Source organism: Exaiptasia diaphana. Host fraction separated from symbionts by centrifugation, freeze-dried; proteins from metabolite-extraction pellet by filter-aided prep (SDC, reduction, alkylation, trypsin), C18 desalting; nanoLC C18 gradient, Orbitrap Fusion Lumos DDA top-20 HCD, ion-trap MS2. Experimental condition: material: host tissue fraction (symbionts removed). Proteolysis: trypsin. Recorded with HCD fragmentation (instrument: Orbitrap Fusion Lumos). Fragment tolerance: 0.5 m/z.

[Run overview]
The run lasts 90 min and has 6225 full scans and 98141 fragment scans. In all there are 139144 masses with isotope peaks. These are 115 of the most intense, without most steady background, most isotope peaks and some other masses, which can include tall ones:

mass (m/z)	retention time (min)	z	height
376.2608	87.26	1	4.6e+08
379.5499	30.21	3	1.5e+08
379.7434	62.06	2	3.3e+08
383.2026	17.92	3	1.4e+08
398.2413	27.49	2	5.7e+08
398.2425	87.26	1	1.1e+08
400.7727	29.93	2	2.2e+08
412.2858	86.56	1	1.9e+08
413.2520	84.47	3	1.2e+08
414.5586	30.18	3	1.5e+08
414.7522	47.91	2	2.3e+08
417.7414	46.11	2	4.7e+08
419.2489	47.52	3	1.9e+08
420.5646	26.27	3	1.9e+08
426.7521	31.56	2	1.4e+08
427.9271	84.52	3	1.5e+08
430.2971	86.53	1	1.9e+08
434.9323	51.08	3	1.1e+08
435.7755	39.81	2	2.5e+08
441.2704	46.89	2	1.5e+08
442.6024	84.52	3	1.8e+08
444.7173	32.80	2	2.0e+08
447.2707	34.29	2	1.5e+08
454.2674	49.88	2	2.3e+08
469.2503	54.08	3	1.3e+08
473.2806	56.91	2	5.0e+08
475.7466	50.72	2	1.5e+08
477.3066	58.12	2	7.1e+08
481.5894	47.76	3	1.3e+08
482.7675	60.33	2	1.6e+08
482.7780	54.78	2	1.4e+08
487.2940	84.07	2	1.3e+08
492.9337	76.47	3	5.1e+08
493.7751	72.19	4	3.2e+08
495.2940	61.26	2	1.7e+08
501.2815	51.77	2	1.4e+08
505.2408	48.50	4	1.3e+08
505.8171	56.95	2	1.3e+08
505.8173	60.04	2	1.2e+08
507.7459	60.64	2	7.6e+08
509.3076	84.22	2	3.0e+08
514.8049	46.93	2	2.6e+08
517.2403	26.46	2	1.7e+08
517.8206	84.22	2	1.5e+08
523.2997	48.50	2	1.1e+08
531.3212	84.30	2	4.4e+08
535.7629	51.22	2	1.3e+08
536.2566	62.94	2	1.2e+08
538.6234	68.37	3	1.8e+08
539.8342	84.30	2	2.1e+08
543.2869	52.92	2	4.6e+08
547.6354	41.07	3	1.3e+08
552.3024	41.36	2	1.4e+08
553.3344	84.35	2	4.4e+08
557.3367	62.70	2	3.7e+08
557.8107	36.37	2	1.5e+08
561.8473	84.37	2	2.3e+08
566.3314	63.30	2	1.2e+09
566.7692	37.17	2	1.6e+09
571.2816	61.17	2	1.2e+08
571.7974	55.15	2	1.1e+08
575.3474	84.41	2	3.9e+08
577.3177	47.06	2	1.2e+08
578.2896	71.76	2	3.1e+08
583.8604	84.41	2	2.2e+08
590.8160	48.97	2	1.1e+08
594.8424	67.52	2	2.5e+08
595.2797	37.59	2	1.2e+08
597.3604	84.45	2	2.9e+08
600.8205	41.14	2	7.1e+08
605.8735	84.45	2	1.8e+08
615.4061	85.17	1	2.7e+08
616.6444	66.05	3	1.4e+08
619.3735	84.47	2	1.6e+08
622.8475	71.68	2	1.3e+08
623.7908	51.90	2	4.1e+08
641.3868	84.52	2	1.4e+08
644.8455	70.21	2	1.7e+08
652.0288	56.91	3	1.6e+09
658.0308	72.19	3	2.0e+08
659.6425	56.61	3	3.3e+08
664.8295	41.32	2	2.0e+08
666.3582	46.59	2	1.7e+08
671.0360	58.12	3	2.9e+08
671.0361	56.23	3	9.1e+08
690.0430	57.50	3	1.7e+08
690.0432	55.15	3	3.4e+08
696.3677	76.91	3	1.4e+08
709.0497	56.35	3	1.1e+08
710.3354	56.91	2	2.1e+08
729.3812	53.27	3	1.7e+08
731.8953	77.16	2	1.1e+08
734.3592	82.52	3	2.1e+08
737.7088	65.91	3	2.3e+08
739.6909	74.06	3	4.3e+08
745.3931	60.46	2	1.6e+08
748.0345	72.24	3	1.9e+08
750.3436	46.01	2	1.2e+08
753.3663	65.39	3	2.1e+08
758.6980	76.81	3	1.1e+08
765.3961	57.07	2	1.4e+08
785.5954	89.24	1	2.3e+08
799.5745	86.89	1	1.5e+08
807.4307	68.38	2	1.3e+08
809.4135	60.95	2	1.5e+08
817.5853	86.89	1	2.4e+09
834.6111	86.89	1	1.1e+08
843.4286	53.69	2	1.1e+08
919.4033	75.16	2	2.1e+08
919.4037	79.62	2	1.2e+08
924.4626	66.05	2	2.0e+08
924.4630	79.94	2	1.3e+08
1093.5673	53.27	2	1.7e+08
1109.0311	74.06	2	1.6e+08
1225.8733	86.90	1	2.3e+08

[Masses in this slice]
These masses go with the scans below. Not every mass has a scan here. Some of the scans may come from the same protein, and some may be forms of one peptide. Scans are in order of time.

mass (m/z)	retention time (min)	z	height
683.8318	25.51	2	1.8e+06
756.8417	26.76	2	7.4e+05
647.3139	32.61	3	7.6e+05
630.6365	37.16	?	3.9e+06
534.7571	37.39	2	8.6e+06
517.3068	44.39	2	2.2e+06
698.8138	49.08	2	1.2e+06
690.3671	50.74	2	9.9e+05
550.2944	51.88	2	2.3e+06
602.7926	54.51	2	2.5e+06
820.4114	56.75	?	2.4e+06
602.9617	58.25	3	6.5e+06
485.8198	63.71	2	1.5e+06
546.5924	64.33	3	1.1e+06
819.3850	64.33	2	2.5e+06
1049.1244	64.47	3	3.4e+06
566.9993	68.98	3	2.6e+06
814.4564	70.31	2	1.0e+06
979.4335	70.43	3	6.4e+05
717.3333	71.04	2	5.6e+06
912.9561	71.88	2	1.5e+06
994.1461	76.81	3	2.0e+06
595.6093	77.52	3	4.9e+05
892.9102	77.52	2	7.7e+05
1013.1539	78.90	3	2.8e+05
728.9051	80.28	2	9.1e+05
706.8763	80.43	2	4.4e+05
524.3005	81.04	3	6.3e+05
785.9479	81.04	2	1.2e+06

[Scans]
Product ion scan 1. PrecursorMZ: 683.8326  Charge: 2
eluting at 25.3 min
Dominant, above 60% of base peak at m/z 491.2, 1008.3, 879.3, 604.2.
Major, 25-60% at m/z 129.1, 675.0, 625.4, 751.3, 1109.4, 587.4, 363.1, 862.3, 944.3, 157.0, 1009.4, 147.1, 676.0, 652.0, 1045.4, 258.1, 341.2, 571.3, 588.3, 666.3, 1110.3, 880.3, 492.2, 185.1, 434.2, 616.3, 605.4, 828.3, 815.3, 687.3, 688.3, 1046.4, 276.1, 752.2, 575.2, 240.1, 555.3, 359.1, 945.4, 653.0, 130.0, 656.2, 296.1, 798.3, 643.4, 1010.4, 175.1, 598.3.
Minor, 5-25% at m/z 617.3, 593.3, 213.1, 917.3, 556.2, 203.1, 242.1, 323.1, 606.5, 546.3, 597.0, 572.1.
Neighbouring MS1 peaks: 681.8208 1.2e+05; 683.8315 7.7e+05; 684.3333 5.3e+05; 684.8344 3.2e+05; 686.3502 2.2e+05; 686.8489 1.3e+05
Peaks accounted for: 147.1 -> y1 +K, 276.1 -> y2 +E, 363.1 -> y3 +S, 434.2 -> y4 +A, 491.2 -> y5 +G, 604.2 -> y6 +L, 751.3 -> y7 +M[Oxidation], 879.3 -> y8 +Q, 1008.3 -> y9 +E, 1109.4 -> y10 +T, 555.3 -> y10²⁺, 157.0 -> b2 +VG, 258.1 -> b3 +T, 359.1 -> b4 +T, 616.3 -> b6 +EQ, 240.1 -> b3-H2O, 341.2 -> b4-H2O, 598.3 -> b6-H2O, 129.1 -> a2 or y1-H2O, 675.0 -> prec-H2O²⁺, 492.2 -> y5 M+1, 605.4 -> y6 M+1, 752.2 -> y7 M+1, 880.3 -> y8 M+1, 1009.4 -> y9 M+1, 1110.3 -> y10 M+1
Sequence: VGTTEQM[Oxidation]LGASEK, probability 99%

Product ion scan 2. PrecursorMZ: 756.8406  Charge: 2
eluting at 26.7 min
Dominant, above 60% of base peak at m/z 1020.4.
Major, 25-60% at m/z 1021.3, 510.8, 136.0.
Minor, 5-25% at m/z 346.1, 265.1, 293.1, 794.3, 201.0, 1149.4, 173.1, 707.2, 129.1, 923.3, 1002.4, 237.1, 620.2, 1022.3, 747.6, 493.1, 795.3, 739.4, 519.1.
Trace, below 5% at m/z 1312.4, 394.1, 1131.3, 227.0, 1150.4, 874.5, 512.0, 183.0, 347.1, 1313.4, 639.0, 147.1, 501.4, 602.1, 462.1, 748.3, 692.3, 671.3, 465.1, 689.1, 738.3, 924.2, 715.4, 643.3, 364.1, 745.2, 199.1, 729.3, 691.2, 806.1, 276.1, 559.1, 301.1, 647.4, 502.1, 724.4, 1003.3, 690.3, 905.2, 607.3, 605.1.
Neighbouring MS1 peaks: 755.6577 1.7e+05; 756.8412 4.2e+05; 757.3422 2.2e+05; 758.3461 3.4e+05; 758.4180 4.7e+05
Peaks accounted for: 147.1 -> y1 +K, 276.1 -> y2 +E, 462.1 -> y4 +GE, 519.1 -> y5 +G, 620.2 -> y6 +T, 707.2 -> y7 +S, 794.3 -> y8 +S, 923.3 -> y9 +E, 1020.4 -> y10 +P, 510.8 -> y10²⁺, 1149.4 -> y11 +E, 1312.4 -> y12 +Y, 201.0 -> b2 +VT, 364.1 -> b3 +Y, 493.1 -> b4 +E, 129.1 -> y1-H2O, 689.1 -> y7-H2O, 905.2 -> y9-H2O, 1002.4 -> y10-H2O, 1131.3 -> y11-H2O, 183.0 -> b2-H2O, 346.1 -> b3-H2O, 173.1 -> a2, 465.1 -> a4, 691.2 -> a6, 136.0 -> imm. Y, 795.3 -> y8 M+1, 924.2 -> y9 M+1, 1021.3 -> y10 M+1, 1150.4 -> y11 M+1, 1313.4 -> y12 M+1
Sequence: VTYEPESSTGGEEK, probability 99%

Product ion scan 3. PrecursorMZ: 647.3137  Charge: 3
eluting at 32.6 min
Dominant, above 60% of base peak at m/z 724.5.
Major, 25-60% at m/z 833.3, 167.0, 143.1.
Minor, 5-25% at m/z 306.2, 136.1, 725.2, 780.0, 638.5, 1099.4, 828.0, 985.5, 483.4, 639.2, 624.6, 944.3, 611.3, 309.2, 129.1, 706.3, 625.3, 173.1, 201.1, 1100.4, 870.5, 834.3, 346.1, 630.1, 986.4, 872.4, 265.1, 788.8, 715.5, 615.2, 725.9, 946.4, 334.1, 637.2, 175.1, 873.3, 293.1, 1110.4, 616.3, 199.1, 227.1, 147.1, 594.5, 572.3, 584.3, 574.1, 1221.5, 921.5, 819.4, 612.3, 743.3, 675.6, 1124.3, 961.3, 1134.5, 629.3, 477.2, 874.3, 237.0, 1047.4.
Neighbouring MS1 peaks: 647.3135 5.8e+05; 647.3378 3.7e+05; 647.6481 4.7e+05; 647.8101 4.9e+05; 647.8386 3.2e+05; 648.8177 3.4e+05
Against scan 2, this peptide measures about 427.25 Da heavier. Recurring here: that scan's b2. Moved by the same mass, divided by the ion's charge: scan 2's y5 to 946.4 (y9 here), y6 to 1047.4 (y10 here), y7 to 1134.5 (y11 here), y8 to 1221.5 (y12 here), y10²⁺ to 724.5 (y14²⁺ here).
Peaks accounted for: 175.1 -> y1 +R, 946.4 -> y9, 1047.4 -> y10 +T, 1134.5 -> y11 +S, 1221.5 -> y12 +S, 611.3 -> y12²⁺, 724.5 -> y14²⁺ +PE, 483.4 -> y14³⁺, 788.8 -> y15²⁺ +E, 870.5 -> y16²⁺ +Y, 201.1 -> b2 +VT, 872.4 -> y8-NH3, 715.5 -> y14-H2O²⁺, 346.1 -> b3-H2O, 572.3 -> b5-H2O, 173.1 -> a2, 136.1 -> imm. Y
Sequence: VTYEPESSTGGEEKGTLR, probability 99%

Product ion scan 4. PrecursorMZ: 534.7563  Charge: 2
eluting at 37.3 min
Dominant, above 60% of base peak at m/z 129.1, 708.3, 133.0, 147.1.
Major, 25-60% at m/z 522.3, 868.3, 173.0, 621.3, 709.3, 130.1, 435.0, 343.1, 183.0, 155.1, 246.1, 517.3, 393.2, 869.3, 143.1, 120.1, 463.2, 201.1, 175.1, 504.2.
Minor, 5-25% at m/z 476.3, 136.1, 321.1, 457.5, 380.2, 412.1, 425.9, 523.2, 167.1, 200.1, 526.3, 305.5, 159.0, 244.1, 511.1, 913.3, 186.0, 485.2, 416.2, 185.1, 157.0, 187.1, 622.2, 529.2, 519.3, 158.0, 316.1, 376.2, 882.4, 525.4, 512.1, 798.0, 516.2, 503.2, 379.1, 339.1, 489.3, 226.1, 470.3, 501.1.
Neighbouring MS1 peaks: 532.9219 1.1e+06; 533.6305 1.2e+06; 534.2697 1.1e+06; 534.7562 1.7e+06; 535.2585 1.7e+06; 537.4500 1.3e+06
Peaks accounted for: 147.1 -> y1 +K, 246.1 -> y2 +V, 393.2 -> y3 +F, 522.3 -> y4 +E, 621.3 -> y5 +V, 708.3 -> y6 +S, 868.3 -> y7 +C[Carbamidomethyl], 435.0 -> y7²⁺, 470.3 -> y8²⁺ +A, 201.1 -> b2 +EA, 129.1 -> y1-H2O, 376.2 -> y3-NH3, 183.0 -> b2-H2O, 343.1 -> b3-H2O, 529.2 -> b5-H2O, 173.0 -> a2, 120.1 -> imm. F, 523.2 -> y4 M+1, 622.2 -> y5 M+1, 709.3 -> y6 M+1, 869.3 -> y7 M+1
Sequence: EAC[Carbamidomethyl]SVEFVK, probability 99%

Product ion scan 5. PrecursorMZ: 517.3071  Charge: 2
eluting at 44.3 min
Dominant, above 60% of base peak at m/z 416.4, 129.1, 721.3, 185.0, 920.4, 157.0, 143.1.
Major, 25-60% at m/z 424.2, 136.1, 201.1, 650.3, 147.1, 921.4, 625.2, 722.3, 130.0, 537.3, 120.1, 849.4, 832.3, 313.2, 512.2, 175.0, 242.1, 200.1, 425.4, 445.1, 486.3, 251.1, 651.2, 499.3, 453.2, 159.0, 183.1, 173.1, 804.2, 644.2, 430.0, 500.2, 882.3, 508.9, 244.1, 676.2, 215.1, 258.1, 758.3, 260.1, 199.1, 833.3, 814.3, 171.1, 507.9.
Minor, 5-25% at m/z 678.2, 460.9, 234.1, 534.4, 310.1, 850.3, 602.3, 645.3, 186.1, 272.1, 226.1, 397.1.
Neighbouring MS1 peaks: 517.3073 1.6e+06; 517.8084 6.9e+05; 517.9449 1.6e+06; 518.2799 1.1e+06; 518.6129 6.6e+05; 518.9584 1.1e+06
Peaks accounted for: 147.1 -> y1 +K, 310.1 -> y2 +Y, 424.2 -> y3 +N, 537.3 -> y4 +I, 650.3 -> y5 +L, 721.3 -> y6 +A, 849.4 -> y7 +Q, 920.4 -> y8 +A, 460.9 -> y8²⁺, 185.0 -> b2 +IA, 313.2 -> b3 +Q, 129.1 -> y1-H2O, 157.0 -> a2, 136.1 -> imm. Y, 722.3 -> y6 M+1, 850.3 -> y7 M+1
Sequence: IAQALINYK, probability 99%

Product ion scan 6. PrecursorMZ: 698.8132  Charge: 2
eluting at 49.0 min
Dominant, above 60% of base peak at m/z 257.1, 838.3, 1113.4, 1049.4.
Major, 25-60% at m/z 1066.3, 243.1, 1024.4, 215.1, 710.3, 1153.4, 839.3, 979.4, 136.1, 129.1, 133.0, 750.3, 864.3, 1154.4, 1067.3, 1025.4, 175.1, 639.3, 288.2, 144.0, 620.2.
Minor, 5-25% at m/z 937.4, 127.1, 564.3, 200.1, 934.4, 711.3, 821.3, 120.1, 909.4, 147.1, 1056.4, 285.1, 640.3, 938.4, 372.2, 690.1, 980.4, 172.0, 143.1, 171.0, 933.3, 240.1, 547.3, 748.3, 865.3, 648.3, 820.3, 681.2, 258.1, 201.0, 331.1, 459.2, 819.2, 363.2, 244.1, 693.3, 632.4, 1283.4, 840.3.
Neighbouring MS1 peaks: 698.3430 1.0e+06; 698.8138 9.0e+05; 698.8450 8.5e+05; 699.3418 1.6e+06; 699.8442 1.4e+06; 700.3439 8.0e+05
Peaks accounted for: 175.1 -> y1 +R, 288.2 -> y2 +I, 564.3 -> y4 +FE, 693.3 -> y5 +E, 750.3 -> y6 +G, 864.3 -> y7 +N, 979.4 -> y8 +D, 1066.3 -> y9 +S, 1283.4 -> y11 +GC[Carbamidomethyl], 171.0 -> b2 +LG, 331.1 -> b3 +C[Carbamidomethyl], 547.3 -> y4-NH3, 143.1 -> a2, 690.1 -> prec-H2O²⁺, 120.1 -> imm. F, 865.3 -> y7 M+1, 1067.3 -> y9 M+1
Sequence: LGC[Carbamidomethyl]SDNGEFEIR, probability 99%

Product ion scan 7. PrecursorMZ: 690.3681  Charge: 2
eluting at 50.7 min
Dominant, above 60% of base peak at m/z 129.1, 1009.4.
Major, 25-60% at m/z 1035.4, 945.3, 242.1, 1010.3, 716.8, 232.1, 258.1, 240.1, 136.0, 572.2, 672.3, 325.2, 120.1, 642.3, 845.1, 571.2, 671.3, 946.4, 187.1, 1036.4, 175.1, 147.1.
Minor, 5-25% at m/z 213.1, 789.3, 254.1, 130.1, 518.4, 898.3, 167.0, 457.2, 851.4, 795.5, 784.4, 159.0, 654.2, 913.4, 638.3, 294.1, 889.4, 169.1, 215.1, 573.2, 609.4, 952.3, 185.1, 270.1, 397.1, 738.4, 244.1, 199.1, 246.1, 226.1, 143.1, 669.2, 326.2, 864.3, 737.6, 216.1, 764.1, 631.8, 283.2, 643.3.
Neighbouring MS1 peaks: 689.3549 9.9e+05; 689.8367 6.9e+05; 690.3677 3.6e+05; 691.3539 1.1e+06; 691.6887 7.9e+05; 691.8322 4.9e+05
Peaks accounted for: 147.1 -> y1 +K, 246.1 -> y2 +V, 571.2 -> y5 +PEV, 642.3 -> y6 +A, 789.3 -> y7 +M[Oxidation], 952.3 -> y8 +Y, 1009.4 -> y9 +G, 258.1 -> b3 +VGT, 738.4 -> b7, 1035.4 -> b10 +APE, 457.2 -> y4-NH3, 240.1 -> b3-H2O, 129.1 -> a2 or y1-H2O, 136.0 -> imm. Y, 1010.3 -> y9 M+1, 1036.4 -> b10 M+1
Sequence: VGTIGYM[Oxidation]APEVVK, probability 99%

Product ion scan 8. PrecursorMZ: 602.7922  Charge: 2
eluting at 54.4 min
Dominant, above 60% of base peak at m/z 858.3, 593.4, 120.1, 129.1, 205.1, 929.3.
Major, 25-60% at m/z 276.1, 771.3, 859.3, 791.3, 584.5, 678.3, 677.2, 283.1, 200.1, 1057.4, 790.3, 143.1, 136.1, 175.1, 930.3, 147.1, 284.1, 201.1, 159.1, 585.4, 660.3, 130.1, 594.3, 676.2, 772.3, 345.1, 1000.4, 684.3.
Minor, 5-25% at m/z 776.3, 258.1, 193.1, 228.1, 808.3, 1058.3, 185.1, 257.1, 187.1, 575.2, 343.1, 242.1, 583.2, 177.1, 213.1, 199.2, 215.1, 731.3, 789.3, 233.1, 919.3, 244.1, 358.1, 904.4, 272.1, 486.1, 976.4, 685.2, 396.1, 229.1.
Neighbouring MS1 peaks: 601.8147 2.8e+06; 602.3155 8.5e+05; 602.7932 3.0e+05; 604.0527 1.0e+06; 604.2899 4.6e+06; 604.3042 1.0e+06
Peaks accounted for: 175.1 -> y1 +R, 583.2 -> y4 +FFN, 684.3 -> y5 +T, 771.3 -> y6 +S, 858.3 -> y7 +S, 929.3 -> y8 +A, 1000.4 -> y9 +A, 1057.4 -> y10 +G, 205.1 -> b2 +FG, 276.1 -> b3 +A, 272.1 -> y2-NH3, 187.1 -> b2-H2O, 258.1 -> b3-H2O, 177.1 -> a2, 593.4 -> prec-H2O²⁺, 772.3 -> y6 M+1, 859.3 -> y7 M+1, 930.3 -> y8 M+1, 1058.3 -> y10 M+1
Sequence: FGAASSTFFNR, probability 99%

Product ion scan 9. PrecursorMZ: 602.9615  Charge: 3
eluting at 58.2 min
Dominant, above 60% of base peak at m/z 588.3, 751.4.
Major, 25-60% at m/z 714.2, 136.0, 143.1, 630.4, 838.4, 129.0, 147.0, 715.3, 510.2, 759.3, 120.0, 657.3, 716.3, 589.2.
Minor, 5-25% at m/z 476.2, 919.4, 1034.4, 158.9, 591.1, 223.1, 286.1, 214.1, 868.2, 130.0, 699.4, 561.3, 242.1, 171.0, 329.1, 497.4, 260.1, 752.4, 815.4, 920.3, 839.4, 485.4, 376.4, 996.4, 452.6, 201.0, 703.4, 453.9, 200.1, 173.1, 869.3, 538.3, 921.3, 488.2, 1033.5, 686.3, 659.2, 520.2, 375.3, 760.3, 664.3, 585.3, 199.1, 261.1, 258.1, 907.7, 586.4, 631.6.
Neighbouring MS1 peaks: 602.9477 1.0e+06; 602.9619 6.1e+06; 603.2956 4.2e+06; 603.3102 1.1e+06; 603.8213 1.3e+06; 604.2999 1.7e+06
Peaks accounted for: 147.0 -> y1 +K, 260.1 -> y2 +I, 588.3 -> y6, 751.4 -> y7 +Y, 838.4 -> y8 +S, 996.4 -> y10 +GT, 510.2 -> b5, 657.3 -> b6 +F, 329.1 -> b6²⁺, 714.2 -> b7 +G, 868.2 -> b9 +PG, 485.4 -> b10²⁺ +T, 129.0 -> y1-H2O, 242.1 -> y2-H2O, 476.2 -> b10-H2O²⁺, 158.9 -> a2, 120.0 -> imm. F, 136.0 -> imm. Y, 589.2 -> y6 M+1, 752.4 -> y7 M+1, 839.4 -> y8 M+1
Sequence: DAGHEFGPGTSYGSALIK, probability 99%

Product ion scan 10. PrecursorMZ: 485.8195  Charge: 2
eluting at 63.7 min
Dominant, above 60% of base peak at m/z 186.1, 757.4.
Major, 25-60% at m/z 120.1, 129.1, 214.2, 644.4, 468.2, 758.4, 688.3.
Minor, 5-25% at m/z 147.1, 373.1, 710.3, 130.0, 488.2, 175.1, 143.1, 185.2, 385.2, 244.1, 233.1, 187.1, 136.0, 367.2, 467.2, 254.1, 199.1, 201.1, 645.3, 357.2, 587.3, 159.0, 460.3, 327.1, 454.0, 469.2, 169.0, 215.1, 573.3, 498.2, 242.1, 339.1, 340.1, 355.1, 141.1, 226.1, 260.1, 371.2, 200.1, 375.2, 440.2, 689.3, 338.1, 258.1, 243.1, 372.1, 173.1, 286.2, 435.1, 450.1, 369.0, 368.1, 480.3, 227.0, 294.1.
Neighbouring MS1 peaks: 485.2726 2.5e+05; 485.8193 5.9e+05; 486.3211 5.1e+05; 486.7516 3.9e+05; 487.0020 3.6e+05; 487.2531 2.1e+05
Peaks accounted for: 147.1 -> y1 +K, 260.1 -> y2 +I, 373.1 -> y3 +L, 460.3 -> y4 +S, 573.3 -> y5 +I, 644.4 -> y6 +A, 757.4 -> y7 +I, 214.2 -> b2 +NV, 327.1 -> b3 +I, 129.1 -> y1-H2O, 242.1 -> y2-H2O, 186.1 -> a2, 645.3 -> y6 M+1, 758.4 -> y7 M+1
Sequence: NVIAISLIK, probability 99%

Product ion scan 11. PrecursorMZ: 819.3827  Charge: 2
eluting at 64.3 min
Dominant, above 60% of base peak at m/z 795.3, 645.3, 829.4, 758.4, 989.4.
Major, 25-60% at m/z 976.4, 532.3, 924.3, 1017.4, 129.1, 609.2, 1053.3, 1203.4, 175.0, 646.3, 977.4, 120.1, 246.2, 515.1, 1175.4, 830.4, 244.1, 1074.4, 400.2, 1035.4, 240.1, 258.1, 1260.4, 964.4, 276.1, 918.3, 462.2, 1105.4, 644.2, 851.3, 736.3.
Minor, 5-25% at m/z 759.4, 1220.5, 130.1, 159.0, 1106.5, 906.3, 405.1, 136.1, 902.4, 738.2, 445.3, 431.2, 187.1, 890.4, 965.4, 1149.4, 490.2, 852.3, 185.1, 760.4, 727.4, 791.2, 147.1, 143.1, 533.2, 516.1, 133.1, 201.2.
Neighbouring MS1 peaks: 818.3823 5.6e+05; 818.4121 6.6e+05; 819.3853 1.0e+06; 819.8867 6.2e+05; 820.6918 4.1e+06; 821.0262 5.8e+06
Peaks accounted for: 175.0 -> y1 +R, 431.2 -> y3 +QQ, 532.3 -> y4 +T, 645.3 -> y5 +L, 758.4 -> y6 +I, 829.4 -> y7 +A, 976.4 -> y8 +F, 1105.4 -> y9 +E, 1220.5 -> y10 +D, 258.1 -> b2 +EQ, 1106.5 -> b9, 240.1 -> b2-H2O, 400.2 -> b3-H2O, 515.1 -> b4-H2O, 644.2 -> b5-H2O, 791.2 -> b6-H2O, 120.1 -> imm. F, 646.3 -> y5 M+1, 759.4 -> y6 M+1, 830.4 -> y7 M+1, 977.4 -> y8 M+1
Sequence: EQC[Carbamidomethyl]DEFAILTQQR, probability 99%

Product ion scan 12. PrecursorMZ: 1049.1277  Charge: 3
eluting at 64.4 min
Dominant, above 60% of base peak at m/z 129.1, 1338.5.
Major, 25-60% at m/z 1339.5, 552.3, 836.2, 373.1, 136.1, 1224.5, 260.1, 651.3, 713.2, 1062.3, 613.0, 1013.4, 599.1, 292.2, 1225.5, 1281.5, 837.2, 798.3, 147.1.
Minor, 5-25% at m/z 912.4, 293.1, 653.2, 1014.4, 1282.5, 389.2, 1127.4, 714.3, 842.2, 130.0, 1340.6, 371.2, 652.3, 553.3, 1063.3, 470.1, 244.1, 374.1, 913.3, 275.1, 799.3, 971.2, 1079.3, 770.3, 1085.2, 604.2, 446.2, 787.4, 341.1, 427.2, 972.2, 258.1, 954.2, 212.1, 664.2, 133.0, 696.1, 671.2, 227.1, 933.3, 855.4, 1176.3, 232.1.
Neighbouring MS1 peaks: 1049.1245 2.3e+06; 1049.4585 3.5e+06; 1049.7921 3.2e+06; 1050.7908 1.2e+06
Peaks accounted for: 147.1 -> y1 +K, 260.1 -> y2 +I, 389.2 -> y3 +E, 552.3 -> y4 +Y, 651.3 -> y5 +V, 798.3 -> y6 +F, 912.4 -> y7 +N, 1013.4 -> y8 +T, 1127.4 -> y9 +N, 1224.5 -> y10 +P, 613.0 -> y10²⁺, 1281.5 -> y11 +G, 1338.5 -> y12 +G, 836.2 -> b7, 933.3 -> b8 +P, 1062.3 -> b9 +E, 1176.3 -> b10 +N, 653.2 -> b11²⁺ +E, 136.1 -> imm. Y, 553.3 -> y4 M+1, 652.3 -> y5 M+1, 837.2 -> b7 M+1, 913.3 -> y7 M+1, 1014.4 -> y8 M+1, 1063.3 -> b9 M+1, 1225.5 -> y10 M+1, 1282.5 -> y11 M+1, 1339.5 -> y12 M+1
Sequence: GDYKPC[Carbamidomethyl]DPENEENC[Carbamidomethyl]VGGPNTNFVYEIK, probability 99%

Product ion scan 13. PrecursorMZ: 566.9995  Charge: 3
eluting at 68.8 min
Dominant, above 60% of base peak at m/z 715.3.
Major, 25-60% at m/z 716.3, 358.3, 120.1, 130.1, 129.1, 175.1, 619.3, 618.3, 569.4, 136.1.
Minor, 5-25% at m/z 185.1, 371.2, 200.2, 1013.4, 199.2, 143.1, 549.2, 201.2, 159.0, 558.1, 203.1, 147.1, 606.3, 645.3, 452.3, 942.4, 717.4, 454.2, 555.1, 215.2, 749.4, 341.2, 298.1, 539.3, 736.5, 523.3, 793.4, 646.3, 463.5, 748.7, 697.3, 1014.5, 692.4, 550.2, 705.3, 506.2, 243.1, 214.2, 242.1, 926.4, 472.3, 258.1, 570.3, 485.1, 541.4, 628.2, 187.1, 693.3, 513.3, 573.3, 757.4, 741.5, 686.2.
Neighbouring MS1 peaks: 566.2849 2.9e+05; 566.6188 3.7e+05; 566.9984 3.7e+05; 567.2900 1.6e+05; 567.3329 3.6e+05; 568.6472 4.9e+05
Peaks accounted for: 147.1 -> y1 +K, 618.3 -> y5, 715.3 -> y6 +P, 358.3 -> y6²⁺, 942.4 -> y8 +NL, 1013.4 -> y9 +A, 628.2 -> y11²⁺ +QI, 692.4 -> y12²⁺ +E, 203.1 -> b2 +TT, 573.3 -> b5 +LEQ, 686.2 -> b6 +I, 757.4 -> b7 +A, 541.4 -> b10²⁺ +NLP, 129.1 -> y1-H2O, 130.1 -> y1-NH3, 258.1 -> y2-NH3, 697.3 -> y6-H2O, 185.1 -> b2-H2O, 298.1 -> b3-H2O, 175.1 -> a2, 120.1 -> imm. F, 716.3 -> y6 M+1, 1014.5 -> y9 M+1
Sequence: TTLEQIANLPPVFKK, probability 99%

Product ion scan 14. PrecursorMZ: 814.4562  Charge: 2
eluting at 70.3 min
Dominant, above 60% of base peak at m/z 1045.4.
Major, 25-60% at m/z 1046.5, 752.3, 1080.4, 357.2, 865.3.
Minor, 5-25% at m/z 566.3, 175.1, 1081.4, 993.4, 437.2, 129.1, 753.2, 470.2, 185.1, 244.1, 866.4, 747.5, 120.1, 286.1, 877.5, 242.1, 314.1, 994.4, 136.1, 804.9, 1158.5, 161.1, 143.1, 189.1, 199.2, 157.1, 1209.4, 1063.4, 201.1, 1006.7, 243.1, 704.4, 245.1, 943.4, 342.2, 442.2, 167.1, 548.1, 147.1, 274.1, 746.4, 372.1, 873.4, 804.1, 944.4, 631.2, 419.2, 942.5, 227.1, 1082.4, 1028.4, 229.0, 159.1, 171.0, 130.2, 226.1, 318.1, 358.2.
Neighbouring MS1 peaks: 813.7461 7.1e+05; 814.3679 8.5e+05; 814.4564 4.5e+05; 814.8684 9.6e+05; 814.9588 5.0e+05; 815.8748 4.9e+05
Peaks accounted for: 175.1 -> y1 +R, 1045.4 -> y10, 1158.5 -> y11 +L, 242.1 -> b2 +IQ, 357.2 -> b3 +D, 470.2 -> b4 +L, 157.1 -> y1-H2O, 372.1 -> y3-NH3, 1028.4 -> y10-NH3, 566.3 -> b5-NH3, 442.2 -> a4, 358.2 -> b3 M+1, 1046.5 -> y10 M+1
Sequence: IQDLLPSGSLNTLTR, probability 80%

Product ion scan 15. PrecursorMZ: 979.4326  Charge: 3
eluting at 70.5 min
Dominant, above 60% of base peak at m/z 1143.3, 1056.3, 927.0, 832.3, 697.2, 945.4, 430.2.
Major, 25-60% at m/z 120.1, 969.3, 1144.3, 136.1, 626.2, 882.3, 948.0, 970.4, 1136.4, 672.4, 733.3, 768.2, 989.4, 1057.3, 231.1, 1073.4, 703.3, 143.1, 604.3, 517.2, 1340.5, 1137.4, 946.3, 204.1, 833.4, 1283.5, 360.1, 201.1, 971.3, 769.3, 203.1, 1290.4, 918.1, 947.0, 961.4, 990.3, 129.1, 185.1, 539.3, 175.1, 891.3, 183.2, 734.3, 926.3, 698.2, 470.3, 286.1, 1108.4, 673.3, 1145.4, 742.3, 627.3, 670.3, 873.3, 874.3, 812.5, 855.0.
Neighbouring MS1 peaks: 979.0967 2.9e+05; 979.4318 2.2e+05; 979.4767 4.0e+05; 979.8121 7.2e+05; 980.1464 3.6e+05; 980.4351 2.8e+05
Peaks accounted for: 175.1 -> y1 +R, 539.3 -> y4 +SYN, 626.2 -> y5 +S, 697.2 -> y6 +A, 768.2 -> y7 +A, 882.3 -> y8 +N, 969.3 -> y9 +S, 1056.3 -> y10 +S, 1143.3 -> y11 +S, 1290.4 -> y12 +F, 873.3 -> y23³⁺, 703.3 -> b6, 989.4 -> b9 +GTQ, 1136.4 -> b10 +F, 742.3 -> b7-H2O, 143.1 -> a2, 120.1 -> imm. F, 136.1 -> imm. Y, 627.3 -> y5 M+1, 698.2 -> y6 M+1, 990.3 -> b9 M+1, 1057.3 -> y10 M+1, 1137.4 -> b10 M+1, 1144.3 -> y11 M+1
Sequence: LGFTHFGTQFYGEC[Carbamidomethyl]FSSSNAASSYNR as its M+1 isotope, probability 99%

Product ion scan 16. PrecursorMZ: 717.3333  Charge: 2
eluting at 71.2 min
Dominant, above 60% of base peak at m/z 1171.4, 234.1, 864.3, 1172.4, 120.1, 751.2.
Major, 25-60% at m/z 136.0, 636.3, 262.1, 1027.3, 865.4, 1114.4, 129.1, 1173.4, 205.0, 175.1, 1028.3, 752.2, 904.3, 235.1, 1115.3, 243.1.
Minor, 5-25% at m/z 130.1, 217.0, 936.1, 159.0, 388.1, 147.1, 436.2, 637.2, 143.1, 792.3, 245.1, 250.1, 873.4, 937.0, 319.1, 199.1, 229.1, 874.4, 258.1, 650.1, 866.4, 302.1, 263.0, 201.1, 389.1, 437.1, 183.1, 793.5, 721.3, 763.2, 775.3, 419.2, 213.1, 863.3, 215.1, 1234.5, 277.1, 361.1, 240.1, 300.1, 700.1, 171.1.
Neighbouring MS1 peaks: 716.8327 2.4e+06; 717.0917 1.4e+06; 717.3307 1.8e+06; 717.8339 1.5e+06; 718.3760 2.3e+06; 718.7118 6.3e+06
Peaks accounted for: 175.1 -> y1 +R, 436.2 -> y3 +TC[Carbamidomethyl], 636.3 -> y5 +SL, 751.2 -> y6 +D, 864.3 -> y7 +L, 1027.3 -> y8 +Y, 1114.4 -> y9 +S, 1171.4 -> y10 +G, 262.1 -> b2 +NF, 319.1 -> b3 +G, 245.1 -> b2-NH3, 302.1 -> b3-NH3, 388.1 -> b4-H2O, 234.1 -> a2, 120.1 -> imm. F, 136.0 -> imm. Y, 637.2 -> y5 M+1, 752.2 -> y6 M+1, 865.4 -> y7 M+1, 1028.3 -> y8 M+1, 1115.3 -> y9 M+1, 1172.4 -> y10 M+1
Sequence: NFGSYLDSLTC[Carbamidomethyl]R as its M+1 isotope, probability 99%

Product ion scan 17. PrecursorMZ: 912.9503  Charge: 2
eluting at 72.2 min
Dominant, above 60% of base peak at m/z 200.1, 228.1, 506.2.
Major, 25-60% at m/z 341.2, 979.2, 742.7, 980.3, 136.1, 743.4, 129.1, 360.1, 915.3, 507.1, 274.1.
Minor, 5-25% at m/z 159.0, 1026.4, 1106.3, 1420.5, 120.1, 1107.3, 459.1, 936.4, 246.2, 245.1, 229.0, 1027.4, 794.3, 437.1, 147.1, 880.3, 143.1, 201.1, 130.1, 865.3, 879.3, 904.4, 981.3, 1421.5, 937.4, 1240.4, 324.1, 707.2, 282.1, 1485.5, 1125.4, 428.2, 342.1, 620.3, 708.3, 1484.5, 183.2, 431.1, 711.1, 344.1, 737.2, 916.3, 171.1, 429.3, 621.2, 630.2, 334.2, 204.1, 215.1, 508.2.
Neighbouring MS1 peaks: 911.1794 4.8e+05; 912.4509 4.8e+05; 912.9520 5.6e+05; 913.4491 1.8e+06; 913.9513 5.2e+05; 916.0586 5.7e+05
Peaks accounted for: 147.1 -> y1 +K, 246.2 -> y2 +V, 506.2 -> y4 +PY, 708.3 -> y6 +SD, 1026.4 -> y9 +NGF, 1125.4 -> y10 +V, 1240.4 -> y11 +D, 1484.5 -> y13 +PM[Oxidation], 742.7 -> y13²⁺, 228.1 -> b2 +NL, 341.2 -> b3 +I, 129.1 -> y1-H2O, 324.1 -> b3-NH3, 200.1 -> a2, 120.1 -> imm. F, 136.1 -> imm. Y, 507.1 -> y4 M+1, 1027.4 -> y9 M+1, 1485.5 -> y13 M+1
Sequence: NLIPM[Oxidation]DVNGFSDPYVK, probability 99%

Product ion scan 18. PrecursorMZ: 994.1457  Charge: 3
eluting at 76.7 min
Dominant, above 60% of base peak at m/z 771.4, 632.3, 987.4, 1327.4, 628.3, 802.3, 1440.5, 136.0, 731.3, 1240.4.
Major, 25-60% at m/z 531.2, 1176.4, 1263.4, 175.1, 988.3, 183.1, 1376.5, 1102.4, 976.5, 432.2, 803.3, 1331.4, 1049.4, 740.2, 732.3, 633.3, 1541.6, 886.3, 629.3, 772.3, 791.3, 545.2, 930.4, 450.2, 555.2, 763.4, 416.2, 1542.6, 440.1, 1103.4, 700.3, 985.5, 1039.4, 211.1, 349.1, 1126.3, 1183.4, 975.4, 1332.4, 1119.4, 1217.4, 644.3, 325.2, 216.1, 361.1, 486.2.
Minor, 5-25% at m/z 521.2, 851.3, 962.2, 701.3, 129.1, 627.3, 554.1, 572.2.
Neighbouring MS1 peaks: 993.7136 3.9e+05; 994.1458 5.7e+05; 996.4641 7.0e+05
Peaks accounted for: 175.1 -> y1 +R, 416.2 -> y3 +LQ, 545.2 -> y4 +E, 632.3 -> y5 +S, 731.3 -> y6 +V, 802.3 -> y7 +A, 930.4 -> y8 +Q, 987.4 -> y9 +G, 1102.4 -> y10 +D, 1217.4 -> y11 +D, 1331.4 -> y12 +N, 1541.6 -> y14 +PI, 771.4 -> y14²⁺, 700.3 -> b6, 886.3 -> b8 +GE, 1049.4 -> b9 +Y, 554.1 -> b5-NH3, 740.2 -> b7-NH3, 1039.4 -> y18-NH3²⁺ or y18-H2O²⁺, 136.0 -> imm. Y, 633.3 -> y5 M+1, 732.3 -> y6 M+1, 803.3 -> y7 M+1, 988.3 -> y9 M+1, 1103.4 -> y10 M+1, 1332.4 -> y12 M+1, 1542.6 -> y14 M+1
Sequence: LLSQEEGEYYNIPINDDGQAVSELQR, probability 99%

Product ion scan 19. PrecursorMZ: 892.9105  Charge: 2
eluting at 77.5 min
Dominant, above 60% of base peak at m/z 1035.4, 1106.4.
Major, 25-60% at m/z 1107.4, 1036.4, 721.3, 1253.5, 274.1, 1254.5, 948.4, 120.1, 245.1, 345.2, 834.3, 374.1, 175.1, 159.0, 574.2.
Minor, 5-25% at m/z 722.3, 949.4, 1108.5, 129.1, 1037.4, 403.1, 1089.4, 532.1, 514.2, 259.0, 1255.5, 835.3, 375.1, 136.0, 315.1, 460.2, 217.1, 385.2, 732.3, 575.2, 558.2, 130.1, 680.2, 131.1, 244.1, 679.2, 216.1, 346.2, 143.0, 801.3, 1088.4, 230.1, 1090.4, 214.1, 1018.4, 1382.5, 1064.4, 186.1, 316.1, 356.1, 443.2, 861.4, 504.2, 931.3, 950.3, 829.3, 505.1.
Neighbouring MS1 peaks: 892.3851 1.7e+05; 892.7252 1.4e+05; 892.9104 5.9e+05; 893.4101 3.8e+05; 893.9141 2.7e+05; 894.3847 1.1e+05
Peaks accounted for: 175.1 -> y1 +R, 274.1 -> y2 +V, 345.2 -> y3 +A, 460.2 -> y4 +D, 574.2 -> y5 +N, 721.3 -> y6 +F, 834.3 -> y7 +L, 948.4 -> y8 +N, 1035.4 -> y9 +S, 1106.4 -> y10 +A, 1253.5 -> y11 +F, 1382.5 -> y12 +E, 159.0 -> b2 +SA, 403.1 -> b4 +DE, 532.1 -> b5 +E, 679.2 -> b6 +F, 1064.4 -> b10, 443.2 -> y4-NH3, 931.3 -> y8-NH3, 1018.4 -> y9-NH3, 385.2 -> b4-H2O, 514.2 -> b5-H2O, 732.3 -> b7-H2O, 504.2 -> a5, 120.1 -> imm. F, 575.2 -> y5 M+1, 835.3 -> y7 M+1, 949.4 -> y8 M+1, 1036.4 -> y9 M+1, 1107.4 -> y10 M+1, 1254.5 -> y11 M+1
Sequence: SADEEFASNLFNDAVR, probability 99%

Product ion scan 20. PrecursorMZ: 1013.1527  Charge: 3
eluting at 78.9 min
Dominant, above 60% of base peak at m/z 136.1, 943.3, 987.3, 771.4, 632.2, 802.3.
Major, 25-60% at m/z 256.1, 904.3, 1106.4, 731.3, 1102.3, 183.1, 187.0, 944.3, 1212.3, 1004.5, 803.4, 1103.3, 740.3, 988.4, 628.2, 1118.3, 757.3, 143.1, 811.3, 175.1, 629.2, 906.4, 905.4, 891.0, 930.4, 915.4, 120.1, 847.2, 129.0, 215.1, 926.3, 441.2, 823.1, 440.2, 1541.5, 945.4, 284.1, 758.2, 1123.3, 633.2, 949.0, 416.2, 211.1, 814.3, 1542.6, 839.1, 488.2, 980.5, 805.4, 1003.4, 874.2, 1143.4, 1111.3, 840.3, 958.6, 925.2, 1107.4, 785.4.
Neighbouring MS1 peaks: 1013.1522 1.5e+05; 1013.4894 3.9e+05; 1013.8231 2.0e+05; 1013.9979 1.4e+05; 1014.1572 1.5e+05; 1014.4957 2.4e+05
Relative to scan 18, this peptide measures about 57.02 Da heavier. Shared peaks include that scan's y5, y6, y7, y8, y9, y10, y14 and y14²⁺. Shifted by that mass: that scan's b6 to 757.3, b8 to 943.3, b9 to 1106.4.
Peaks accounted for: 175.1 -> y1 +R, 416.2 -> y3 +LQ, 632.2 -> y5 +SE, 731.3 -> y6 +V, 802.3 -> y7 +A, 930.4 -> y8 +Q, 987.3 -> y9 +G, 1102.3 -> y10 +D, 1541.5 -> y14, 771.4 -> y14²⁺, 284.1 -> b2 +[Carbamidomethyl]-LL, 628.2 -> b5 +SQE, 757.3 -> b6 +E, 814.3 -> b7 +G, 943.3 -> b8 +E, 1106.4 -> b9 +Y, 1118.3 -> b19²⁺, 785.4 -> y7-NH3, 926.3 -> b8-NH3, 143.1 -> a1, 256.1 -> a2, 136.1 -> imm. Y, 633.2 -> y5 M+1, 803.4 -> y7 M+1, 944.3 -> b8 M+1, 988.4 -> y9 M+1, 1103.3 -> y10 M+1, 1107.4 -> b9 M+1, 1542.6 -> y14 M+1
Sequence: [Carbamidomethyl]-LLSQEEGEYYNIPINDDGQAVSELQR, probability 55%; LLSQE[Carbamidomethyl]EGEYYNIPINDDGQAVSELQR, probability 5%
The site of the modification is ambiguous.

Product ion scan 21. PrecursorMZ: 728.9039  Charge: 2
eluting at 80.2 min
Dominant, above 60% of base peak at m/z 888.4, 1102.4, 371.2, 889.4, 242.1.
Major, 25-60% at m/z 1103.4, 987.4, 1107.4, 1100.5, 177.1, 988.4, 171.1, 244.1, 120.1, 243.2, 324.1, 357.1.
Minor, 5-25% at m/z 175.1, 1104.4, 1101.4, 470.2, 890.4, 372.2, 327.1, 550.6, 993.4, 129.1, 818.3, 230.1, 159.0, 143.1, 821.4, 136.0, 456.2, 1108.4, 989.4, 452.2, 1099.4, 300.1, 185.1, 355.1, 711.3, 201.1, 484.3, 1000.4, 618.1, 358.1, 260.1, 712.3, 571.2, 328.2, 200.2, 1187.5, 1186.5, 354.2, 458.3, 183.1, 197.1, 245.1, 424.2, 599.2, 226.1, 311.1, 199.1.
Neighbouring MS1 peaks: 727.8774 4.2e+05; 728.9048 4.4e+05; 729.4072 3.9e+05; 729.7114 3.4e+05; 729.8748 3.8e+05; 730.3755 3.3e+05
Peaks accounted for: 175.1 -> y1 +R, 371.2 -> y3 +PV, 484.3 -> y4 +I, 888.4 -> y7 +C[Carbamidomethyl]PF, 987.4 -> y8 +V, 1102.4 -> y9 +D, 171.1 -> b2 +LG, 242.1 -> b3 +A, 355.1 -> b4 +L, 470.2 -> b5 +D, 354.2 -> y3-NH3, 452.2 -> b5-H2O, 711.3 -> b7-H2O, 143.1 -> a2, 327.1 -> a4, 120.1 -> imm. F, 372.2 -> y3 M+1, 889.4 -> y7 M+1, 988.4 -> y8 M+1, 1103.4 -> y9 M+1
Sequence: LGALDVC[Carbamidomethyl]PFIPVR, probability 98%

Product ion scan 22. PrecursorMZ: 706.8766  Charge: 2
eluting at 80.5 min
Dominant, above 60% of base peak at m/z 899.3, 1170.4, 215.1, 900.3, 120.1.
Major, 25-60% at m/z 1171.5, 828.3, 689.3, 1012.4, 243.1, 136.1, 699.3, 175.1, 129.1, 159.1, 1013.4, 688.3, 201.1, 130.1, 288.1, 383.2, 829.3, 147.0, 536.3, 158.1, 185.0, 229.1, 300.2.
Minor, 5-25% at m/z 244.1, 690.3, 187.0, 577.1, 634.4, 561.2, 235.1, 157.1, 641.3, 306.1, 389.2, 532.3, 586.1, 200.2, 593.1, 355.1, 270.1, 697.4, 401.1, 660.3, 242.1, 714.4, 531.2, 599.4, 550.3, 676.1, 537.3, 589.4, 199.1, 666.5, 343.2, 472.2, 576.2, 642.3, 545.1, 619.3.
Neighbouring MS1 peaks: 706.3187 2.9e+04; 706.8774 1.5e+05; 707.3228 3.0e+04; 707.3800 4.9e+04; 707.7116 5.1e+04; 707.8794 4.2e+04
Peaks accounted for: 175.1 -> y1 +R, 288.1 -> y2 +L, 389.2 -> y3 +T, 536.3 -> y4 +F, 699.3 -> y5 +Y, 828.3 -> y6 +E, 899.3 -> y7 +A, 1012.4 -> y8 +L, 1170.4 -> y10 +GT, 243.1 -> b2 +LE, 300.2 -> b3 +G, 401.1 -> b4 +T, 714.4 -> b7 +LAE, 157.1 -> y1-H2O, 158.1 -> y1-NH3, 270.1 -> y2-H2O, 383.2 -> b4-H2O, 215.1 -> a2, 120.1 -> imm. F, 136.1 -> imm. Y, 829.3 -> y6 M+1, 900.3 -> y7 M+1, 1013.4 -> y8 M+1, 1171.5 -> y10 M+1
Sequence: LEGTLAEYFTLR, probability 99%

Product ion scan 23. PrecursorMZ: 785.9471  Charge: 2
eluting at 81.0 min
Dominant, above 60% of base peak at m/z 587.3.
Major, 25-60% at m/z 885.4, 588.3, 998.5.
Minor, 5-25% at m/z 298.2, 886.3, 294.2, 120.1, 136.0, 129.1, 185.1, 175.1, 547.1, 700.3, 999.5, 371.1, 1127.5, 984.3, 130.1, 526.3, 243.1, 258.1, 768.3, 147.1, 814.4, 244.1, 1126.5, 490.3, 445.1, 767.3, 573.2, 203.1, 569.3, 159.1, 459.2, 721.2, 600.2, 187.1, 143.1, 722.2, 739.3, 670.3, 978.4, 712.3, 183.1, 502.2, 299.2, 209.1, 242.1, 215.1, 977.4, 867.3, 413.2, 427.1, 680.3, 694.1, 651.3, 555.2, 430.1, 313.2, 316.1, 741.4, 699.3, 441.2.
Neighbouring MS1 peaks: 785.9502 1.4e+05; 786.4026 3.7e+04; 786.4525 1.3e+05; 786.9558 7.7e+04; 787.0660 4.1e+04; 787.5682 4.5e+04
Relative to scan 13, this peptide measures about 128.10 Da lighter. Shared peaks include that scan's b2, b5 and y1. Moved by the same mass: scan 13's y5 to 490.3 (y4 here), y6 to 587.3 (y5 here), y8 to 814.4 (y7 here), y9 to 885.4 (y8 here).
Peaks accounted for: 147.1 -> y1 +K, 294.2 -> y2 +F, 490.3 -> y4 +PV, 587.3 -> y5 +P, 700.3 -> y6 +L, 814.4 -> y7 +N, 885.4 -> y8 +A, 998.5 -> y9 +I, 1126.5 -> y10 +Q, 203.1 -> b2 +TT, 316.1 -> b3 +L, 445.1 -> b4 +E, 573.2 -> b5 +Q, 569.3 -> y5-H2O, 185.1 -> b2-H2O, 298.2 -> b3-H2O, 427.1 -> b4-H2O, 555.2 -> b5-H2O, 739.3 -> b7-H2O, 175.1 -> a2, 120.1 -> imm. F, 588.3 -> y5 M+1, 886.3 -> y8 M+1, 999.5 -> y9 M+1
Sequence: TTLEQIANLPPVFK, probability 99%

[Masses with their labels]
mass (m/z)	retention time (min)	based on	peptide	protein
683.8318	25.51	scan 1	VGTTEQM[Oxidation]LGASEK	SH3 domain-containing GRB2-like protein B1 (A0A913WQ48)
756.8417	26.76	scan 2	VTYEPESSTGGEEK	Protein kinase C (A0A913XDW4)
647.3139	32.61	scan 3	VTYEPESSTGGEEKGTLR	Protein kinase C (A0A913XDW4)
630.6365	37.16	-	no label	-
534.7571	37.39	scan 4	EAC[Carbamidomethyl]SVEFVK	Uncharacterized protein (A0A913YLB2)
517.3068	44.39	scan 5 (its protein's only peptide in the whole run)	IAQALINYK	Uncharacterized protein (A0A913X4U5) (rests on one peptide)
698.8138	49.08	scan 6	LGC[Carbamidomethyl]SDNGEFEIR	Protein kinase C (A0A913XDW4)
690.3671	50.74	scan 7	VGTIGYM[Oxidation]APEVVK	G protein-coupled receptor kinase (A0A913XMY9)
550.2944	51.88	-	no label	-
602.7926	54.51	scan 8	FGAASSTFFNR	SH3 domain-containing GRB2-like protein B1 (A0A913WQ48)
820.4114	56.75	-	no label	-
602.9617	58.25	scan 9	DAGHEFGPGTSYGSALIK	SH3 domain-containing GRB2-like protein B1 (A0A913WQ48)
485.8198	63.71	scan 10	NVIAISLIK	Glycerol-3-phosphate dehydrogenase [NAD(+)] (A0A913Y9H1)
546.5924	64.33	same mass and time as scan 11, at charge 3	EQC[Carbamidomethyl]DEFAILTQQR	Uncharacterized protein (A0A913XRI4)
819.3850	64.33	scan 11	EQC[Carbamidomethyl]DEFAILTQQR	Uncharacterized protein (A0A913XRI4)
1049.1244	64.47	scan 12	GDYKPC[Carbamidomethyl]DPENEENC[Carbamidomethyl]VGGPNTNFVYEIK	Uncharacterized protein (A0A913YLB2)
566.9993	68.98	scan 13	TTLEQIANLPPVFKK	Uncharacterized protein (A0A913XRI4)
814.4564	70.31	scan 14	IQDLLPSGSLNTLTR (uncertain)	Serpin domain-containing protein (A0A913XD00), if the peptide is right
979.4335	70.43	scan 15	LGFTHFGTQFYGEC[Carbamidomethyl]FSSSNAASSYNR as its M+1 isotope	Uncharacterized protein (A0A913YLB2)
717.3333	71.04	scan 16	NFGSYLDSLTC[Carbamidomethyl]R as its M+1 isotope	Uncharacterized protein (A0A913YLB2)
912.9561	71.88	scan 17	NLIPM[Oxidation]DVNGFSDPYVK	Protein kinase C (A0A913XDW4)
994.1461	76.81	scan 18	LLSQEEGEYYNIPINDDGQAVSELQR	Protein kinase C (A0A913XDW4)
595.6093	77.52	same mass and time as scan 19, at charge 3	SADEEFASNLFNDAVR	G protein-coupled receptor kinase (A0A913XMY9)
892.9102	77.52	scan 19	SADEEFASNLFNDAVR	G protein-coupled receptor kinase (A0A913XMY9)
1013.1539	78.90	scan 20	[Carbamidomethyl]-LLSQEEGEYYNIPINDDGQAVSELQR (uncertain)	Protein kinase C (A0A913XDW4), if the peptide is right
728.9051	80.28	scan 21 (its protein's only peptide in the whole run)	LGALDVC[Carbamidomethyl]PFIPVR	Formimidoyltransferase-cyclodeaminase (A0A913XXG7) (rests on one peptide)
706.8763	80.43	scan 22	LEGTLAEYFTLR	Uncharacterized protein (A0A913XXW7)
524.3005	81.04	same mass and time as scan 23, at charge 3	TTLEQIANLPPVFK	Uncharacterized protein (A0A913XRI4)
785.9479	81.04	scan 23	TTLEQIANLPPVFK	Uncharacterized protein (A0A913XRI4)

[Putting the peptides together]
- Scans 1, 8 and 9: 3 peptides of SH3 domain-containing GRB2-like protein B1 (A0A913WQ48). These scans cover residues 23-33 and 115-145 of its 377 residues.
- Scans 2, 3, 6, 17 and 18: 5 peptides of Protein kinase C (A0A913XDW4). These scans cover residues 155-172, 180-195, 275-300 and 579-590 of its 671 residues. Scan 20 may belong here too.
- Scans 4, 12, 15 and 16: 4 peptides of Uncharacterized protein (A0A913YLB2). These scans cover residues 50-58, 88-99, 107-132 and 142-168 of its 303 residues.
- Scans 7 and 19: 2 peptides of G protein-coupled receptor kinase (A0A913XMY9). These scans cover residues 142-157 and 356-368 of its 570 residues.
- Scans 11, 13 and 23: 3 peptides of Uncharacterized protein (A0A913XRI4). These scans cover residues 177-189 and 227-241 of its 397 residues.